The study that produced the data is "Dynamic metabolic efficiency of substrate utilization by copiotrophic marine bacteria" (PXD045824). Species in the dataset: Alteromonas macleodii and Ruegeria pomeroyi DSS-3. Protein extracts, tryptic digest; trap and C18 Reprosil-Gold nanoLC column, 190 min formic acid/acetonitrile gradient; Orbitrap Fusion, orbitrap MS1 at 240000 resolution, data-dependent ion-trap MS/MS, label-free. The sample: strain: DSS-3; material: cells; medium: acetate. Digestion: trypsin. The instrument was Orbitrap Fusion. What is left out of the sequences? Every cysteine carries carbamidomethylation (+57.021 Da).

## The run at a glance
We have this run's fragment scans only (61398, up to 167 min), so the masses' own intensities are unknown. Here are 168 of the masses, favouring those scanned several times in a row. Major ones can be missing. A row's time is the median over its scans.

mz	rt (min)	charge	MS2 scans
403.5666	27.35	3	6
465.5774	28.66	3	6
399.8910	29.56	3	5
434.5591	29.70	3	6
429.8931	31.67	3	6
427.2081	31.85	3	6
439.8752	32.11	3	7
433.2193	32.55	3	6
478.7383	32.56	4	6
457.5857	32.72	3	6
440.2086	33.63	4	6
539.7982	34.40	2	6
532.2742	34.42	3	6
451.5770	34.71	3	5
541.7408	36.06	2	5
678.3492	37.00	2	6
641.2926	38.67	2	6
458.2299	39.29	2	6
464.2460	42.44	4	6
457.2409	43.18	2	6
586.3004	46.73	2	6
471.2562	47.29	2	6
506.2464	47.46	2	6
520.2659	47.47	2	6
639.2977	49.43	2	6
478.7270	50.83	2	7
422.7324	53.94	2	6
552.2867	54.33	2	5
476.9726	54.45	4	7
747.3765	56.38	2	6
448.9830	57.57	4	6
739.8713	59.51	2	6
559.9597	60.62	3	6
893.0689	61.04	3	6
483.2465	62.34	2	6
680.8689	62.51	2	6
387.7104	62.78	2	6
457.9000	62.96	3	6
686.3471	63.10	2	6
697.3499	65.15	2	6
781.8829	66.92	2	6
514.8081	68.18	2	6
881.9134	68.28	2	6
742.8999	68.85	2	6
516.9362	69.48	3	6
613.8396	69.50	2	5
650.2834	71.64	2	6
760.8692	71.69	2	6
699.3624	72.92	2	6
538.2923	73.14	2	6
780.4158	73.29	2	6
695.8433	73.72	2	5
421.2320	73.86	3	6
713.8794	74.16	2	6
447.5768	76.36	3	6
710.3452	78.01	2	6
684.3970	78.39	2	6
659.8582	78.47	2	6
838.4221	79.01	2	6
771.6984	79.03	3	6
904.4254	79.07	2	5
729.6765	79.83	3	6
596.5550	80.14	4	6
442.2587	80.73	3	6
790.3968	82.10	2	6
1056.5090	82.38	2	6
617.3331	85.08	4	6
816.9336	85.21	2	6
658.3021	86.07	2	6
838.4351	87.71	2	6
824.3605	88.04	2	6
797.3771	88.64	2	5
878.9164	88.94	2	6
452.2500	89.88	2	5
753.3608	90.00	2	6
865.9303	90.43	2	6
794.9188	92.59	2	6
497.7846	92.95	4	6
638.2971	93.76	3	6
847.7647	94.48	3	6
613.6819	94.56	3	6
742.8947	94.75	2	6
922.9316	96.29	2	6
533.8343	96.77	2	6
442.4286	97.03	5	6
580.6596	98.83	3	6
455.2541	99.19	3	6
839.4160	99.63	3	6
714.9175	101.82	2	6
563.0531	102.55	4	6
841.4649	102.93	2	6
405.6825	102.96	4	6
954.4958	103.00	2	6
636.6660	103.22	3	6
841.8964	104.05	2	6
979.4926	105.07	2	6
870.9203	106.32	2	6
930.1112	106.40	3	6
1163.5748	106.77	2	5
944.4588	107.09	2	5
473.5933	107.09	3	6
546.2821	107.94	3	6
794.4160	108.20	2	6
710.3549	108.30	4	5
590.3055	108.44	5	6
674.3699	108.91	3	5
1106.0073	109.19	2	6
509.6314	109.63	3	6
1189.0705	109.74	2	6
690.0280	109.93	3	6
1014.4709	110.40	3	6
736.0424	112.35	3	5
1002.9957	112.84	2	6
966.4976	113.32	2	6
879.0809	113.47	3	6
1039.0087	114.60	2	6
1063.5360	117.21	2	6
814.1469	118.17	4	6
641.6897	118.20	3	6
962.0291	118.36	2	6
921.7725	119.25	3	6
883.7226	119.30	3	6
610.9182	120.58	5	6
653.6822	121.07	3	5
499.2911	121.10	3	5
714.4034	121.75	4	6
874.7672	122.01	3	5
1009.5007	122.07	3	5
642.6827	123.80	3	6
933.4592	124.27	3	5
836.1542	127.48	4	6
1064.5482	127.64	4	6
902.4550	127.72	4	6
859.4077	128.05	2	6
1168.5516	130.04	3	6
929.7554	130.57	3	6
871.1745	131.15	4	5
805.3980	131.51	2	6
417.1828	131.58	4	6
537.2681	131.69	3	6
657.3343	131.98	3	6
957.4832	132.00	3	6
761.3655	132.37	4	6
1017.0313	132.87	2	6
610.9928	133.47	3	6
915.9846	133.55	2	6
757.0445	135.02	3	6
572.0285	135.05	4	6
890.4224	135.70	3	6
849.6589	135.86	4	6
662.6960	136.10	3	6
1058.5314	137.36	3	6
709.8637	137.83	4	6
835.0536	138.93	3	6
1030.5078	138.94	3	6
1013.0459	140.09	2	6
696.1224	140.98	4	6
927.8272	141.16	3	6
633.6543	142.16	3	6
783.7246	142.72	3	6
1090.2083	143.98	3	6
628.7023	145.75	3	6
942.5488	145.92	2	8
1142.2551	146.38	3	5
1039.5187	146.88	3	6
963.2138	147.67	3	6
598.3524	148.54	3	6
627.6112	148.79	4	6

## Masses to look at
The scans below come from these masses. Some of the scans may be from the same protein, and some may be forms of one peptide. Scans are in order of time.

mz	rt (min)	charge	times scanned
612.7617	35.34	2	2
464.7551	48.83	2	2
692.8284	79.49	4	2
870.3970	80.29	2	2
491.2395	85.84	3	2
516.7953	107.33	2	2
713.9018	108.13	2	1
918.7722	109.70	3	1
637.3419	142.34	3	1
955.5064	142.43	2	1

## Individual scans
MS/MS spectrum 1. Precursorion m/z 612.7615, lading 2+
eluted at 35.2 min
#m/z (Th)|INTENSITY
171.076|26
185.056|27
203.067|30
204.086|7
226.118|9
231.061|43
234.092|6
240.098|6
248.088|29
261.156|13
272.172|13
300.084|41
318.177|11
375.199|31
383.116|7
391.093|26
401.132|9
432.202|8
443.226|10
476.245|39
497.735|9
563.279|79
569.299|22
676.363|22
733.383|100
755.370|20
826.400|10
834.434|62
Fragment matches: a2 203.067, b2 231.061, y2 261.156, y3 318.177, y4 375.199, b3 391.093, y5 476.245, y10(2+) 497.735, y6 563.279, y7 676.363, y8 733.383, y9 834.434
Sequence: DDCTGLSTGGNK
Estimated confidence: 0.99
Close rivals: none in contention
Protein: L-cysteate sulfo-lyase (cuyA, Q5LL69)

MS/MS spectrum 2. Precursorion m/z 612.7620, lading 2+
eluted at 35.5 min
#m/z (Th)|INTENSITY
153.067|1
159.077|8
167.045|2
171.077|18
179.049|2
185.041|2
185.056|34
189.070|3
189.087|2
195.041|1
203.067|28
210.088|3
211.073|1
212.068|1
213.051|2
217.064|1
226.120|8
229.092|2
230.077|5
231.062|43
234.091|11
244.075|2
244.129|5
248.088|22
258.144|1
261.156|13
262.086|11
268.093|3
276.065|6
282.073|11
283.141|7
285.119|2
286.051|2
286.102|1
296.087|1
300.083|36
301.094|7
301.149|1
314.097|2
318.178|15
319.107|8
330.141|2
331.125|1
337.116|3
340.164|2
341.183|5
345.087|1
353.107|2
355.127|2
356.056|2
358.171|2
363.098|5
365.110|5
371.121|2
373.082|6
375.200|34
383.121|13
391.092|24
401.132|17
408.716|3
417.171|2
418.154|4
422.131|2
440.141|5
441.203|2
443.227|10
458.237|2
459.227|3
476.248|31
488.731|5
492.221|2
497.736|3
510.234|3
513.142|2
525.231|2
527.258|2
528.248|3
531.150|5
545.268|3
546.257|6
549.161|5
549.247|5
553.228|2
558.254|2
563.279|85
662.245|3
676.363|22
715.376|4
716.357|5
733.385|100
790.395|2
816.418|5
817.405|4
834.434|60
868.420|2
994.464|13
Same precursor as scan 1 and at about the same time. Shared peaks include scan 1's y3, y4, y5, y6, y7, y8, y9 and y10(2+).
Fragment matches: internal TG 159.077, internal ST-H2O 171.077, internal ST 189.087, a2 203.067, b2-H2O 213.051, internal GGN 229.092, b2 231.062, internal CT-CO 234.091, internal CT-H2O 244.075, y2-NH3 244.129, internal GLS 258.144, y2 261.156, internal CT 262.086, internal DC 276.065, y3-NH3 301.149, y3 318.178, internal CTG 319.107, internal TGGN 330.141, y4-NH3 358.171, a3 363.098, b3-H2O 373.082, y4 375.200, b3 391.092, y9-H2O(2+) 408.716, y5-H2O 458.237, y5 476.248, y10-H2O(2+) 488.731, y10(2+) 497.736, b5-H2O 531.150, y6-H2O 545.268, y6-NH3 546.257, b5 549.161, y6 563.279, b6 662.245, y7 676.363, y8-H2O 715.376, y8-NH3 716.357, y8 733.385, y9-H2O 816.418, y9-NH3 817.405, y9 834.434, y10 994.464
Sequence: DDCTGLSTGGNK
Estimated confidence: 0.99
Close rivals: none in contention
Protein: L-cysteate sulfo-lyase (cuyA, Q5LL69)

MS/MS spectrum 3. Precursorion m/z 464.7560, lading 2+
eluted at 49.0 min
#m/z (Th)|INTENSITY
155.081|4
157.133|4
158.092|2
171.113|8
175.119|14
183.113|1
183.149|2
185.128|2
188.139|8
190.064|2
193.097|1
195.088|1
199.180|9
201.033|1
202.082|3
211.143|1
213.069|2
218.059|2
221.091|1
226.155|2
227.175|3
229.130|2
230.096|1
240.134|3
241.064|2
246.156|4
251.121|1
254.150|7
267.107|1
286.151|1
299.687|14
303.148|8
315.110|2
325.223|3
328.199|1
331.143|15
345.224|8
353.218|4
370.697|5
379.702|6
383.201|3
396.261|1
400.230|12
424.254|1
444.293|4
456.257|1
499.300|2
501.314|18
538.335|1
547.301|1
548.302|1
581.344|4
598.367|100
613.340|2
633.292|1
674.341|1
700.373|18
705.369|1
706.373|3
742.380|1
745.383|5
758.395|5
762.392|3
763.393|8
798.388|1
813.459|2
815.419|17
Fragment matches: internal PG 155.081, y1-NH3 158.092, b2 171.113, y1 175.119, internal GC-CO 190.064, internal GC 218.059, y2-NH3 229.130, y2 246.156, internal PGV 254.150, y6(2+) 299.687, a3 303.148, internal GCP 315.110, y3-NH3 328.199, b3 331.143, y3 345.224, internal PGVV 353.218, y7(2+) 379.702, internal PGVVA 424.254, y4 444.293, y5 501.314, y6-NH3 581.344, y6 598.367, y7 758.395, y8-NH3 798.388, y8 815.419
Sequence: LGCPGVVAR
Estimated confidence: 0.99
Close rivals: none in contention
Protein: L-cysteate sulfo-lyase (cuyA, Q5LL69)
Further peaks fit a co-eluting peptide: ILSNVPAGR (2+, m/z 463.77): b2 227.175, y4 400.230, y5 499.300, y6 613.340, y7 700.373, y8 813.459

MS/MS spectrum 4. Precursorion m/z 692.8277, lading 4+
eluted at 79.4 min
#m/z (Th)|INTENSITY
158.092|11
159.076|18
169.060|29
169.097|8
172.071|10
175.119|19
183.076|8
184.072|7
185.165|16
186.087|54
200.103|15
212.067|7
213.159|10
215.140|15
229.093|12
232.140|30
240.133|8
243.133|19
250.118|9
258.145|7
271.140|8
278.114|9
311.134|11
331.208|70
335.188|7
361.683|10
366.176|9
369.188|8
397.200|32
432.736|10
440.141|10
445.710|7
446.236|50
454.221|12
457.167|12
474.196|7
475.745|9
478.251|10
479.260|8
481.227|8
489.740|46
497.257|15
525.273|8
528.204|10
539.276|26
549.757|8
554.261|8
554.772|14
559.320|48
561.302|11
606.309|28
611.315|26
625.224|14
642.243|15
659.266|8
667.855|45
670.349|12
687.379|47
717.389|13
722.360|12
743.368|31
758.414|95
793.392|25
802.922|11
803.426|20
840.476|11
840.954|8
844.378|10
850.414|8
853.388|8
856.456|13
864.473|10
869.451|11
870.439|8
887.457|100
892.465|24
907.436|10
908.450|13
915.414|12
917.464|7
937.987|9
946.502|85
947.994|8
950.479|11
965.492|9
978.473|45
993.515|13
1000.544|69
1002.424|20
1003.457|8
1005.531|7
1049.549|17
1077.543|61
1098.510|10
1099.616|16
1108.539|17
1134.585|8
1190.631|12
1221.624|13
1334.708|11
Fragment matches: b2 159.076, y2-H2O 258.145, b5-NH3 457.167, b5 474.196, y4 478.251, y9(2+) 497.257, b6-NH3 528.204, y10(2+) 554.772, y6 606.309, y11(2+) 611.315, b7-NH3 642.243, y12(2+) 667.855, y13(2+) 717.389, y7 743.368, y15(2+) 802.922, y15(2+) 13C 803.426, y8 856.456, y17-NH3(2+) 908.450, y9 993.515, y10 1108.539, y11 1221.624, y12 1334.708
Sequence: TGSNNANYNNNGNVLLDHLHGATTEK
Estimated confidence: 0.99
Close rivals: none in contention
Protein: L-cysteate sulfo-lyase (cuyA, Q5LL69)
Further peaks fit a co-eluting peptide: ANPDRPAQGAVIEAQLDVGR (3+, m/z 693.03): y1 175.119, b2 186.087, y2 232.140, y3 331.208, y4 446.236, y5 559.320, y6 687.379, b7 722.360, y7 758.414, b8 850.414, y8 887.457, b9 907.436, b10 978.473, y9 1000.544, b11 1077.543, y10 1099.616, b12 1190.631

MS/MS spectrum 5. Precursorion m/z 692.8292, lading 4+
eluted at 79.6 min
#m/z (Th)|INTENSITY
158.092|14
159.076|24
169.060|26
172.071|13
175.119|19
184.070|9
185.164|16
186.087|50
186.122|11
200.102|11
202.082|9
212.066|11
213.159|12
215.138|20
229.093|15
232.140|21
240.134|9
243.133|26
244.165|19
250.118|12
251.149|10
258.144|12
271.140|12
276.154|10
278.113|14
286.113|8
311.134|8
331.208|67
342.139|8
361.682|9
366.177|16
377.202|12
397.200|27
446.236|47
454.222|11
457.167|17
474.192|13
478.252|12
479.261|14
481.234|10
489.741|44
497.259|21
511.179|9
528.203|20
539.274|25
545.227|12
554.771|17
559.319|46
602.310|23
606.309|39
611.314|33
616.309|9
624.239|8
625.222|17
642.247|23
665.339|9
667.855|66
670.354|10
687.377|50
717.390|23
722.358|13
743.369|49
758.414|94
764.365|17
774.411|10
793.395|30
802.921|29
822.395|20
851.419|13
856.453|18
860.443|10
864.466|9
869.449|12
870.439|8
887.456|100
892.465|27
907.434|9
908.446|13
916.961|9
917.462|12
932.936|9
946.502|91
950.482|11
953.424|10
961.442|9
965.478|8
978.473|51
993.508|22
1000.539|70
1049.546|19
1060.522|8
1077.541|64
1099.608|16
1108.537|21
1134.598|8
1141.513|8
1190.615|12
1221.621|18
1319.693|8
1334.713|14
Same precursor as scan 4 and at about the same time. Recurring here: scan 4's y10, y10(2+), y11, y11(2+), y12, y12(2+), y13(2+) and y15(2+).
Fragment matches: b2 159.076, y2-H2O 258.144, internal GNV 271.140, y2 276.154, internal NNG 286.113, b4-H2O 342.139, internal LDH 366.177, y3 377.202, b5-NH3 457.167, b5 474.192, y4 478.252, internal LLDH 479.261, y9(2+) 497.259, b6-NH3 528.203, b6 545.227, y10(2+) 554.771, y11-H2O(2+) 602.310, y6 606.309, y11(2+) 611.314, b7-NH3 642.247, y12(2+) 667.855, y13(2+) 717.390, y7 743.369, y14(2+) 774.411, y15(2+) 802.921, y8 856.453, y17-NH3(2+) 908.446, y17(2+) 916.961, y17(2+) 13C 917.462, y18-NH3(2+) 965.478, y9 993.508, y10 1108.537, y11 1221.621, y12 1334.713
Sequence: TGSNNANYNNNGNVLLDHLHGATTEK
Estimated confidence: 0.99
Close rivals: none in contention
Protein: L-cysteate sulfo-lyase (cuyA, Q5LL69)
Further peaks fit a co-eluting peptide: ANPDRPAQGAVIEAQLDVGR (3+, m/z 693.03): y1 175.119, b2 186.087, y2 232.140, y3 331.208, y4 446.236, y5 559.319, y6 687.377, b7 722.358, y7 758.414, y8 887.456, b9 907.434, b10 978.473, y9 1000.539, b11 1077.541, y10 1099.608

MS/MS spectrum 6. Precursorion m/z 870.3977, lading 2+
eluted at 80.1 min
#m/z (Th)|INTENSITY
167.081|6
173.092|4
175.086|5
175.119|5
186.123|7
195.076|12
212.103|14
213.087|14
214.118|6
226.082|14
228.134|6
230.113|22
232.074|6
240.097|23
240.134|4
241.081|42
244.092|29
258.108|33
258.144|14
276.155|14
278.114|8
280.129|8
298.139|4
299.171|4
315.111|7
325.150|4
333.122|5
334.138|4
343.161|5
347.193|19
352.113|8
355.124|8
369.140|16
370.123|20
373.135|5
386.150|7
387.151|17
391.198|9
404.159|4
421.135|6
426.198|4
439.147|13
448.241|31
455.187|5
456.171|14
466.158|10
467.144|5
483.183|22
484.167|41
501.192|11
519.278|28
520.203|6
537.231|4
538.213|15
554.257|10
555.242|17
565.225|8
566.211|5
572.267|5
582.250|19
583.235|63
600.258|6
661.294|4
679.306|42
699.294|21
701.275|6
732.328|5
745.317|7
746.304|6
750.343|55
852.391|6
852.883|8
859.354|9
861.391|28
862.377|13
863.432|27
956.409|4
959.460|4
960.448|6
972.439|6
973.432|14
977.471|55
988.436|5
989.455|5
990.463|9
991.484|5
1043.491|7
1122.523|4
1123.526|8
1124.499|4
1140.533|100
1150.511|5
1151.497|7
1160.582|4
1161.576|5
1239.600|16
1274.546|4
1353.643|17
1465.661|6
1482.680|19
Fragment matches: internal AT 173.092, internal NV-CO 186.123, internal NV 214.118, internal EN-H2O 226.082, internal NL 228.134, a2 230.113, internal AC 232.074, b2-H2O 240.097, b2-NH3 241.081, internal EN 244.092, b2 258.108, y2-H2O 258.144, y2 276.155, internal YN 278.114, internal NLA 299.171, internal CAT-H2O 315.111, internal ENV-H2O 325.150, internal CAT 333.122, internal ENV 343.161, y3 347.193, internal EEN-H2O 355.124, b3-H2O 369.140, b3-NH3 370.123, internal EEN 373.135, b3 387.151, internal YNL 391.198, internal ACAT 404.159, y4 448.241, b4-H2O 483.183, b4-NH3 484.167, b4 501.192, y5 519.278, a5 572.267, b5-H2O 582.250, b5-NH3 583.235, b5 600.258, y6-H2O 661.294, y6 679.306, y7-H2O 732.328, b6-H2O 745.317, b6-NH3 746.304, y7 750.343, b7-H2O 859.354, parent-H2O(2+) 861.391, y8 863.432, y9-H2O 959.460, y9-NH3 960.448, b8-H2O 972.439, b8-NH3 973.432, y9 977.471, y10-H2O 1122.523, y10 1140.533, y11 1239.600, b11-H2O 1274.546, y12 1353.643, y13-NH3 1465.661, y13 1482.680
Sequence: QEENVYNLACATAEK
Estimated confidence: 0.99
Close rivals: none in contention
Protein: L-cysteate sulfo-lyase (cuyA, Q5LL69)

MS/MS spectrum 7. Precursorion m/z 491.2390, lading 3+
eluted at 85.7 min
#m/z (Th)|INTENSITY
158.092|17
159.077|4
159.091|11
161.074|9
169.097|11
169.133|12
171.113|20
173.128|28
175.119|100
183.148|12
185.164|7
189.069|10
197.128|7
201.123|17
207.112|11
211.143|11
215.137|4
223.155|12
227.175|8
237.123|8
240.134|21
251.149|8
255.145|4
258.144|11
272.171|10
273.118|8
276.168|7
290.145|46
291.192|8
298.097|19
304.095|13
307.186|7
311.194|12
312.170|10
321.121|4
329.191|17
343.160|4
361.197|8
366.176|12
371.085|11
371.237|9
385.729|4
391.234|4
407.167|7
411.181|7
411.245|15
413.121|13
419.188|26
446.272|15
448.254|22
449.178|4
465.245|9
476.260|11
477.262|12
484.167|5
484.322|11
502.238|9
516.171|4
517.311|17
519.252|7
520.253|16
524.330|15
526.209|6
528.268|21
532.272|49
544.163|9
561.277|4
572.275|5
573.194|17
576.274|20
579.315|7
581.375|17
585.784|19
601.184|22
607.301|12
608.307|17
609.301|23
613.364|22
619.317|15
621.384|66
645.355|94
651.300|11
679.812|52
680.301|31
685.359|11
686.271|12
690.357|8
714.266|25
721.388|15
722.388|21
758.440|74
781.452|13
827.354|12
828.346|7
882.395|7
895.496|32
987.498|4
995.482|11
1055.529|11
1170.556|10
Fragment matches: y1-NH3 158.092, internal GM-CO 161.074, b2 171.113, y1 175.119, internal GM 189.069, internal HI-CO 223.155, internal IL 227.175, internal HI 251.149, y2-NH3 273.118, y2 290.145, internal CH 298.097, internal GMD 304.095, internal CHI 411.181, internal DCH 413.121, y3 419.188, y7(2+) 448.254, internal DCHI 526.209, y8(2+) 528.268, y4 532.272, internal MDCH 544.163, y9(2+) 585.784, y5 645.355, y10(2+) 651.300, y11(2+) 679.812, a6 686.271, b6 714.266, y6 758.440, b7 827.354, y7 895.496, y8 1055.529, y9 1170.556
Sequence: LGMDCHILLEDR
Estimated confidence: 0.99
Close rivals: none in contention
Protein: L-cysteate sulfo-lyase (cuyA, Q5LL69)

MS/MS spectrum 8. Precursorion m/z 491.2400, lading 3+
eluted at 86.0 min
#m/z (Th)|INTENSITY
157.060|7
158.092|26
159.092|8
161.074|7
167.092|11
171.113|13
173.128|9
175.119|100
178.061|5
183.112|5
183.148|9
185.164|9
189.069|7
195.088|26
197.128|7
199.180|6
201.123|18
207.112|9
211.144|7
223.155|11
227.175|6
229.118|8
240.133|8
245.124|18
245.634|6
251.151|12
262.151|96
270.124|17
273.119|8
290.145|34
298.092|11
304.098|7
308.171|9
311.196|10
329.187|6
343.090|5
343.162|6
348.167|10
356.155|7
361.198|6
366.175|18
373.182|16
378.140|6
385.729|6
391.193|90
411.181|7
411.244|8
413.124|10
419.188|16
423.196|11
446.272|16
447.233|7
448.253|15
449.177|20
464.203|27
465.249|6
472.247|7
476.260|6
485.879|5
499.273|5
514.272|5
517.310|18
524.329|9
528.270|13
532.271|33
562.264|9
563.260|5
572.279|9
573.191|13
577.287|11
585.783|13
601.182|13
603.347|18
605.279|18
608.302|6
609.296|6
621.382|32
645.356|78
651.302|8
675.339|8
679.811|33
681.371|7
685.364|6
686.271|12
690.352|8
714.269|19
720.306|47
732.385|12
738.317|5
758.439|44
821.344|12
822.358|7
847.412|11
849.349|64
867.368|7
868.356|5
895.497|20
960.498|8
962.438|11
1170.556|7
The same precursor as scan 7 and at about the same time. The peaks in common include scan 7's y6, y7, y7(2+), y8(2+), y9, y9(2+), y10(2+) and y11(2+).
Fragment matches: y1-NH3 158.092, b2 171.113, y1 175.119, y2-NH3 273.119, y2 290.145, internal GMD 304.098, internal CHI 411.181, internal DCH 413.124, y3 419.188, y7(2+) 448.253, y8(2+) 528.270, y4 532.271, y9(2+) 585.783, y5 645.356, y10(2+) 651.302, y11(2+) 679.811, a6 686.271, b6 714.269, y6 758.439, y7 895.497, y9 1170.556
Sequence: LGMDCHILLEDR
Estimated confidence: 0.99
Close rivals: none in contention
Protein: L-cysteate sulfo-lyase (cuyA, Q5LL69)
Further peaks fit a co-eluting peptide: EWGHIDEIVESR (3+, m/z 490.57): y2 262.151, y3 391.193, y5 603.347, y6 732.385, b6 738.317, y7 847.412, y8 960.498

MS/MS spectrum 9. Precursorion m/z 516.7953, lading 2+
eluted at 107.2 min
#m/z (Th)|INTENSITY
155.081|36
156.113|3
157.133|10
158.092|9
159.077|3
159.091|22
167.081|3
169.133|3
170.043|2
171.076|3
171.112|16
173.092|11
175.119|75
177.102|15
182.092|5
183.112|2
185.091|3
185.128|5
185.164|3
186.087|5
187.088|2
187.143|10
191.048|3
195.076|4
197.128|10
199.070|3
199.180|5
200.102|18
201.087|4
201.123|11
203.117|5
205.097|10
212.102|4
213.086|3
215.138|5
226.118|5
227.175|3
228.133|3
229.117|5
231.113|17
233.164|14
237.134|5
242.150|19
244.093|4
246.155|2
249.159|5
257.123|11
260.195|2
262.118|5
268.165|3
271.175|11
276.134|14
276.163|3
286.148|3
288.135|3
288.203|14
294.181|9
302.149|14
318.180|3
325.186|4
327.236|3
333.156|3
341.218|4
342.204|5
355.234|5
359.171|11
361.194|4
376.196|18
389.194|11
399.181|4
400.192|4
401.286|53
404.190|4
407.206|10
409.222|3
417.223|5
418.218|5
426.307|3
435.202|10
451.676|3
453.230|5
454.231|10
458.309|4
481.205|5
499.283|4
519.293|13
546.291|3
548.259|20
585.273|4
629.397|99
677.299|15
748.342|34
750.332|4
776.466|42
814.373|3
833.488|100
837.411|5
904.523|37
Fragment matches: y1-NH3 158.092, y1 175.119, internal GF-CO 177.102, b3-H2O 182.092, internal LI-CO 199.180, b3 200.102, internal ID-CO 201.123, internal GF 205.097, internal LI 227.175, internal ID 229.117, b4 257.123, y2-NH3 271.175, internal AGF 276.134, y2 288.203, internal GFI 318.180, internal IDL 342.204, a5 376.196, y3 401.286, b5 404.190, y4-NH3 499.283, y5 629.397, y6 776.466, y7 833.488, y8 904.523
Sequence: GAAGFIDLIR
Estimated confidence: 0.99
Close rivals: none in contention
Protein: L-cysteate sulfo-lyase (cuyA, Q5LL69)
Further peaks fit a co-eluting peptide: LGALVETIAEMNQR (3+, m/z 515.61): b2 171.112, b3 242.150, b4 355.234, y3 417.223, y4 548.259, y5 677.299, y6 748.342

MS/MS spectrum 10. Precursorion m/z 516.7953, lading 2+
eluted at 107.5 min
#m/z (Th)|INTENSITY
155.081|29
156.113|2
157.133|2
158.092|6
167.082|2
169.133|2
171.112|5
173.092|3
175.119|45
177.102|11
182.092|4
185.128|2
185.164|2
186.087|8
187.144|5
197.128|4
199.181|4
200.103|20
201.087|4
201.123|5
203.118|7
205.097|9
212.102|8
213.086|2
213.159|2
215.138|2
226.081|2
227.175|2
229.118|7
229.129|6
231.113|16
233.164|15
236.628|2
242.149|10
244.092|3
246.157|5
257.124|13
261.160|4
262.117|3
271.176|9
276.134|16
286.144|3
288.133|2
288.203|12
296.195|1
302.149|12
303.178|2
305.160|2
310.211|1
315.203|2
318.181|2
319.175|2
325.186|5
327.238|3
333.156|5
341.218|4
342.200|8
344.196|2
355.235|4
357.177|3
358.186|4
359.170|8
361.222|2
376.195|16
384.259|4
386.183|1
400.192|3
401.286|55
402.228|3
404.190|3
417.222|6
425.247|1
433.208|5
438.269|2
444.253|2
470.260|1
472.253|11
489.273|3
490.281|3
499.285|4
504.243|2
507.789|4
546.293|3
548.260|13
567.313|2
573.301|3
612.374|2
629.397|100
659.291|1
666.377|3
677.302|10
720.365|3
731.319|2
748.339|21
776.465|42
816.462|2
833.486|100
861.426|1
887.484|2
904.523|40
The same precursor as scan 9 and at about the same time. The peaks in common include that scan's b5, y1, y2, y3, y5, y6, y7 and y8.
Fragment matches: y1-NH3 158.092, y1 175.119, internal GF-CO 177.102, b3-H2O 182.092, internal LI-CO 199.181, b3 200.103, internal ID-CO 201.123, internal GF 205.097, internal LI 227.175, internal ID 229.118, a4 229.129, internal FI-CO 233.164, b4 257.124, internal FI 261.160, y2-NH3 271.176, internal AGF 276.134, y2 288.203, y5(2+) 315.203, internal GFI 318.181, internal IDL 342.200, a5 376.195, y3-NH3 384.259, b5-H2O 386.183, y3 401.286, b5 404.190, internal GFID 433.208, y8-NH3(2+) 444.253, internal FIDL 489.273, y4-NH3 499.285, parent-H2O(2+) 507.789, y5-NH3 612.374, y5 629.397, y6 776.465, y7-NH3 816.462, y7 833.486, y8 904.523
Sequence: GAAGFIDLIR
Estimated confidence: 0.99
Close rivals: none in contention
Protein: L-cysteate sulfo-lyase (cuyA, Q5LL69)
Further peaks fit a co-eluting peptide: LGALVETIAEMNQR (3+, m/z 515.61): b2 171.112, b3 242.149, y2 303.178, b4 355.235, y3 417.222, y4 548.260, y5 677.302, y6 748.339, y7 861.426

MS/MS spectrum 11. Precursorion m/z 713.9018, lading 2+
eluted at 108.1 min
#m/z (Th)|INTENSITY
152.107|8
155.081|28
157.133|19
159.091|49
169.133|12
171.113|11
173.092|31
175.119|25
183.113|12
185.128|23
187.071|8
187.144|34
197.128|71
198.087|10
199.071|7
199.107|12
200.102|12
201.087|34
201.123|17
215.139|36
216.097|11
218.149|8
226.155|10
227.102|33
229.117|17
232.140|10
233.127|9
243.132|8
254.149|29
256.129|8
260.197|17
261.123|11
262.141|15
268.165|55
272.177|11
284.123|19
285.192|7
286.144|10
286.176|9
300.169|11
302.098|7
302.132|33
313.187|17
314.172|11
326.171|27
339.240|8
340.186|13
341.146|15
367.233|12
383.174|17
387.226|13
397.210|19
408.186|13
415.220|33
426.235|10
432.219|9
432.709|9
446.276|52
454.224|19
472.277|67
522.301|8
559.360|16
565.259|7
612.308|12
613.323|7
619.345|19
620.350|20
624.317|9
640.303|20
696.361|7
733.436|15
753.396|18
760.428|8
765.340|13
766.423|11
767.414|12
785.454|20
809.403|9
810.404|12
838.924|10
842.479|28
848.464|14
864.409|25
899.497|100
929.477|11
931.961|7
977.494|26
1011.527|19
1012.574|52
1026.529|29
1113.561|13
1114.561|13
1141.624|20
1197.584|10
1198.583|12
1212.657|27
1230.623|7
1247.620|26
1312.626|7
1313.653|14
Fragment matches: Imm-W 159.091, a2 187.144, b2-H2O 197.128, b2 215.139, y2 260.197, b3-H2O 268.165, internal GPE 284.123, b3 286.176, internal TAE 302.132, internal AEL 314.172, internal PEI 340.186, internal GGPE 341.146, a4 387.226, b4-H2O 397.210, b4 415.220, y3 446.276, y4 559.360, y6 785.454, y7 842.479, y8 899.497, y9 1012.574, y10 1141.624, y11 1212.657
Sequence: LTAELGGPEIWIK
Estimated confidence: 0.99
Close rivals: none in contention
Protein: L-cysteate sulfo-lyase (cuyA, Q5LL69)
Further peaks fit a co-eluting peptide: HGHVNYGVIPGVIYTTPEVANVGATEESLKAEGR (5+, m/z 713.77): y1 175.119, y2 232.140, y4 432.219, y7 760.428, b7 765.340, b8 864.409, b9 977.494, y12 1247.620

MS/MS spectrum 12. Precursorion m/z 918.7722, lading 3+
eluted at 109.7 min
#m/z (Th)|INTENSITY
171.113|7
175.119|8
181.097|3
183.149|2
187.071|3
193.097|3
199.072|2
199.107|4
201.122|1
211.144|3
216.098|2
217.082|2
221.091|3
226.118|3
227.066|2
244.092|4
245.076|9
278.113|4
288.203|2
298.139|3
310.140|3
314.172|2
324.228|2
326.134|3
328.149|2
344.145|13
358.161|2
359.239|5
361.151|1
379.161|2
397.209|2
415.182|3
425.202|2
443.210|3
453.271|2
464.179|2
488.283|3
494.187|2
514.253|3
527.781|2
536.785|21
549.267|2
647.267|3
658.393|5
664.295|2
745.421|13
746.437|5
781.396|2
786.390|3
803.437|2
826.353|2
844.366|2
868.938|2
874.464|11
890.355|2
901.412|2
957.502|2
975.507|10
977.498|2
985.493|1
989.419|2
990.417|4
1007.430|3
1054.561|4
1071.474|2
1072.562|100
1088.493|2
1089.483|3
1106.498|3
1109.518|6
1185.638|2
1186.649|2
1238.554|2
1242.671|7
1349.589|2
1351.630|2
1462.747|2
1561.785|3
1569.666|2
Fragment matches: internal VA 171.113, y1 175.119, internal PT-H2O 181.097, internal IP-CO 183.149, internal GE 187.071, internal GY-CO 193.097, internal PT 199.107, internal IP 211.144, internal NT 216.098, a2 217.082, internal GY 221.091, b2-H2O 227.066, internal GEG 244.092, b2 245.076, internal GYG 278.113, y2 288.203, internal PTE-H2O 310.140, internal DVV 314.172, b3-H2O 326.134, internal PTE 328.149, b3 344.145, y3 359.239, internal PTES 415.182, b4-H2O 425.202, b4 443.210, y4 488.283, internal NTDY 494.187, b5 514.253, y10-H2O(2+) 527.781, y10(2+) 536.785, y6 658.393, y7 745.421, b8-H2O 826.353, b8 844.366, y8 874.464, y9-H2O 957.502, y9 975.507, b9-H2O 989.419, b9 1007.430, y10-H2O 1054.561, y10 1072.562, b10-H2O 1088.493, b10-NH3 1089.483, b10 1106.498, y11 1185.638, y11 13C 1186.649, y12 1242.671, b13 1349.589, y14 1462.747, b15 1569.666
Sequence: EDVVANTDYVGEGYGIPTESGLEAIR
Estimated confidence: 0.99
Close rivals: none in contention
Protein: L-cysteate sulfo-lyase (cuyA, Q5LL69)

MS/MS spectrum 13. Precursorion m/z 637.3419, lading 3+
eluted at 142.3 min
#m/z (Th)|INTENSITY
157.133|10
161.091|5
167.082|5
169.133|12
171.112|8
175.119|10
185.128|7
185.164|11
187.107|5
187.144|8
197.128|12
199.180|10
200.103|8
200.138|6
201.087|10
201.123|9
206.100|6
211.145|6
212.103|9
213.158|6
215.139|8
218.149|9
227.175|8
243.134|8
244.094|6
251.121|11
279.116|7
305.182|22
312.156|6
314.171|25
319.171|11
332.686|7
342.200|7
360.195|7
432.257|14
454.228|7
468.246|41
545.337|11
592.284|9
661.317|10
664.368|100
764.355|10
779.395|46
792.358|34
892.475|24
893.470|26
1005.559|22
Fragment matches: internal AI-CO 157.133, internal PV-CO 169.133, internal AI 185.128, internal PV 197.128, internal IL-CO 199.180, y2-H2O 200.138, internal AE 201.087, y2-NH3 201.123, internal EL-CO 215.139, y2 218.149, internal IL 227.175, internal EL 243.134, a2 251.121, b2 279.116, y3 305.182, internal DPV 312.156, internal AEL 314.171, y6(2+) 332.686, internal LLD 342.200, y4 468.246, b5 592.284, y6 664.368, y7 779.395, b7 792.358, y8 892.475, y8 13C 893.470, y9 1005.559
Sequence: MFAELEAILLDPVYSAK
Estimated confidence: 0.90
Close rivals: none in contention
Protein: L-cysteate sulfo-lyase (cuyA, Q5LL69)

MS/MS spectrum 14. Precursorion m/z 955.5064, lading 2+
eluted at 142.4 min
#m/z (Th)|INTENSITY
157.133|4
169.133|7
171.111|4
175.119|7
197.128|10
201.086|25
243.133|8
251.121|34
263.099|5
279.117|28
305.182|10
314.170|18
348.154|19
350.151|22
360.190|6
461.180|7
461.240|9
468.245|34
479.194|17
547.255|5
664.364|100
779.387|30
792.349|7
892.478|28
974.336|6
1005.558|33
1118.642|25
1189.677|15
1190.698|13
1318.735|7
Same neutral mass as scan 13, at another charge and at about the same time. The peaks in common include that scan's b2, b7, y3, y4, y6, y7, y8 and y9.
Fragment matches: internal PV-CO 169.133, internal PV 197.128, internal AE 201.086, internal EL 243.133, a2 251.121, b2 279.117, y3 305.182, internal AEL 314.170, internal FAE 348.154, b3 350.151, internal PVY 360.190, b4-H2O 461.180, internal FAEL 461.240, y4 468.245, b4 479.194, y6 664.364, y7 779.387, b7 792.349, y8 892.478, y9 1005.558, y10 1118.642, y11 1189.677, y12 1318.735
Sequence: MFAELEAILLDPVYSAK
Estimated confidence: 0.99
Close rivals: none in contention
Protein: L-cysteate sulfo-lyase (cuyA, Q5LL69)

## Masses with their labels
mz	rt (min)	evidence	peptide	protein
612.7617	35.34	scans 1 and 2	DDCTGLSTGGNK	cuyA
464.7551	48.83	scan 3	LGCPGVVAR	cuyA
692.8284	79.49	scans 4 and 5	TGSNNANYNNNGNVLLDHLHGATTEK	cuyA
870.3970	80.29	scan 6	QEENVYNLACATAEK	cuyA
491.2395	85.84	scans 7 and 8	LGMDCHILLEDR	cuyA
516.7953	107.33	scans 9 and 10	GAAGFIDLIR	cuyA
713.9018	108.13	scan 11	LTAELGGPEIWIK	cuyA
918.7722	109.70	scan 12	EDVVANTDYVGEGYGIPTESGLEAIR	cuyA
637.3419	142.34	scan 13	MFAELEAILLDPVYSAK	cuyA
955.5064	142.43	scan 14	MFAELEAILLDPVYSAK	cuyA

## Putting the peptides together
- Scans 1, 2, 3, 4, 5, 6, 7, 8, 9, 10, 11, 12, 13 and 14: 9 peptides of L-cysteate sulfo-lyase (cuyA, Q5LL69). These scans cover residues 24-36, 38-49, 89-126 and 227-303 of its 339 residues.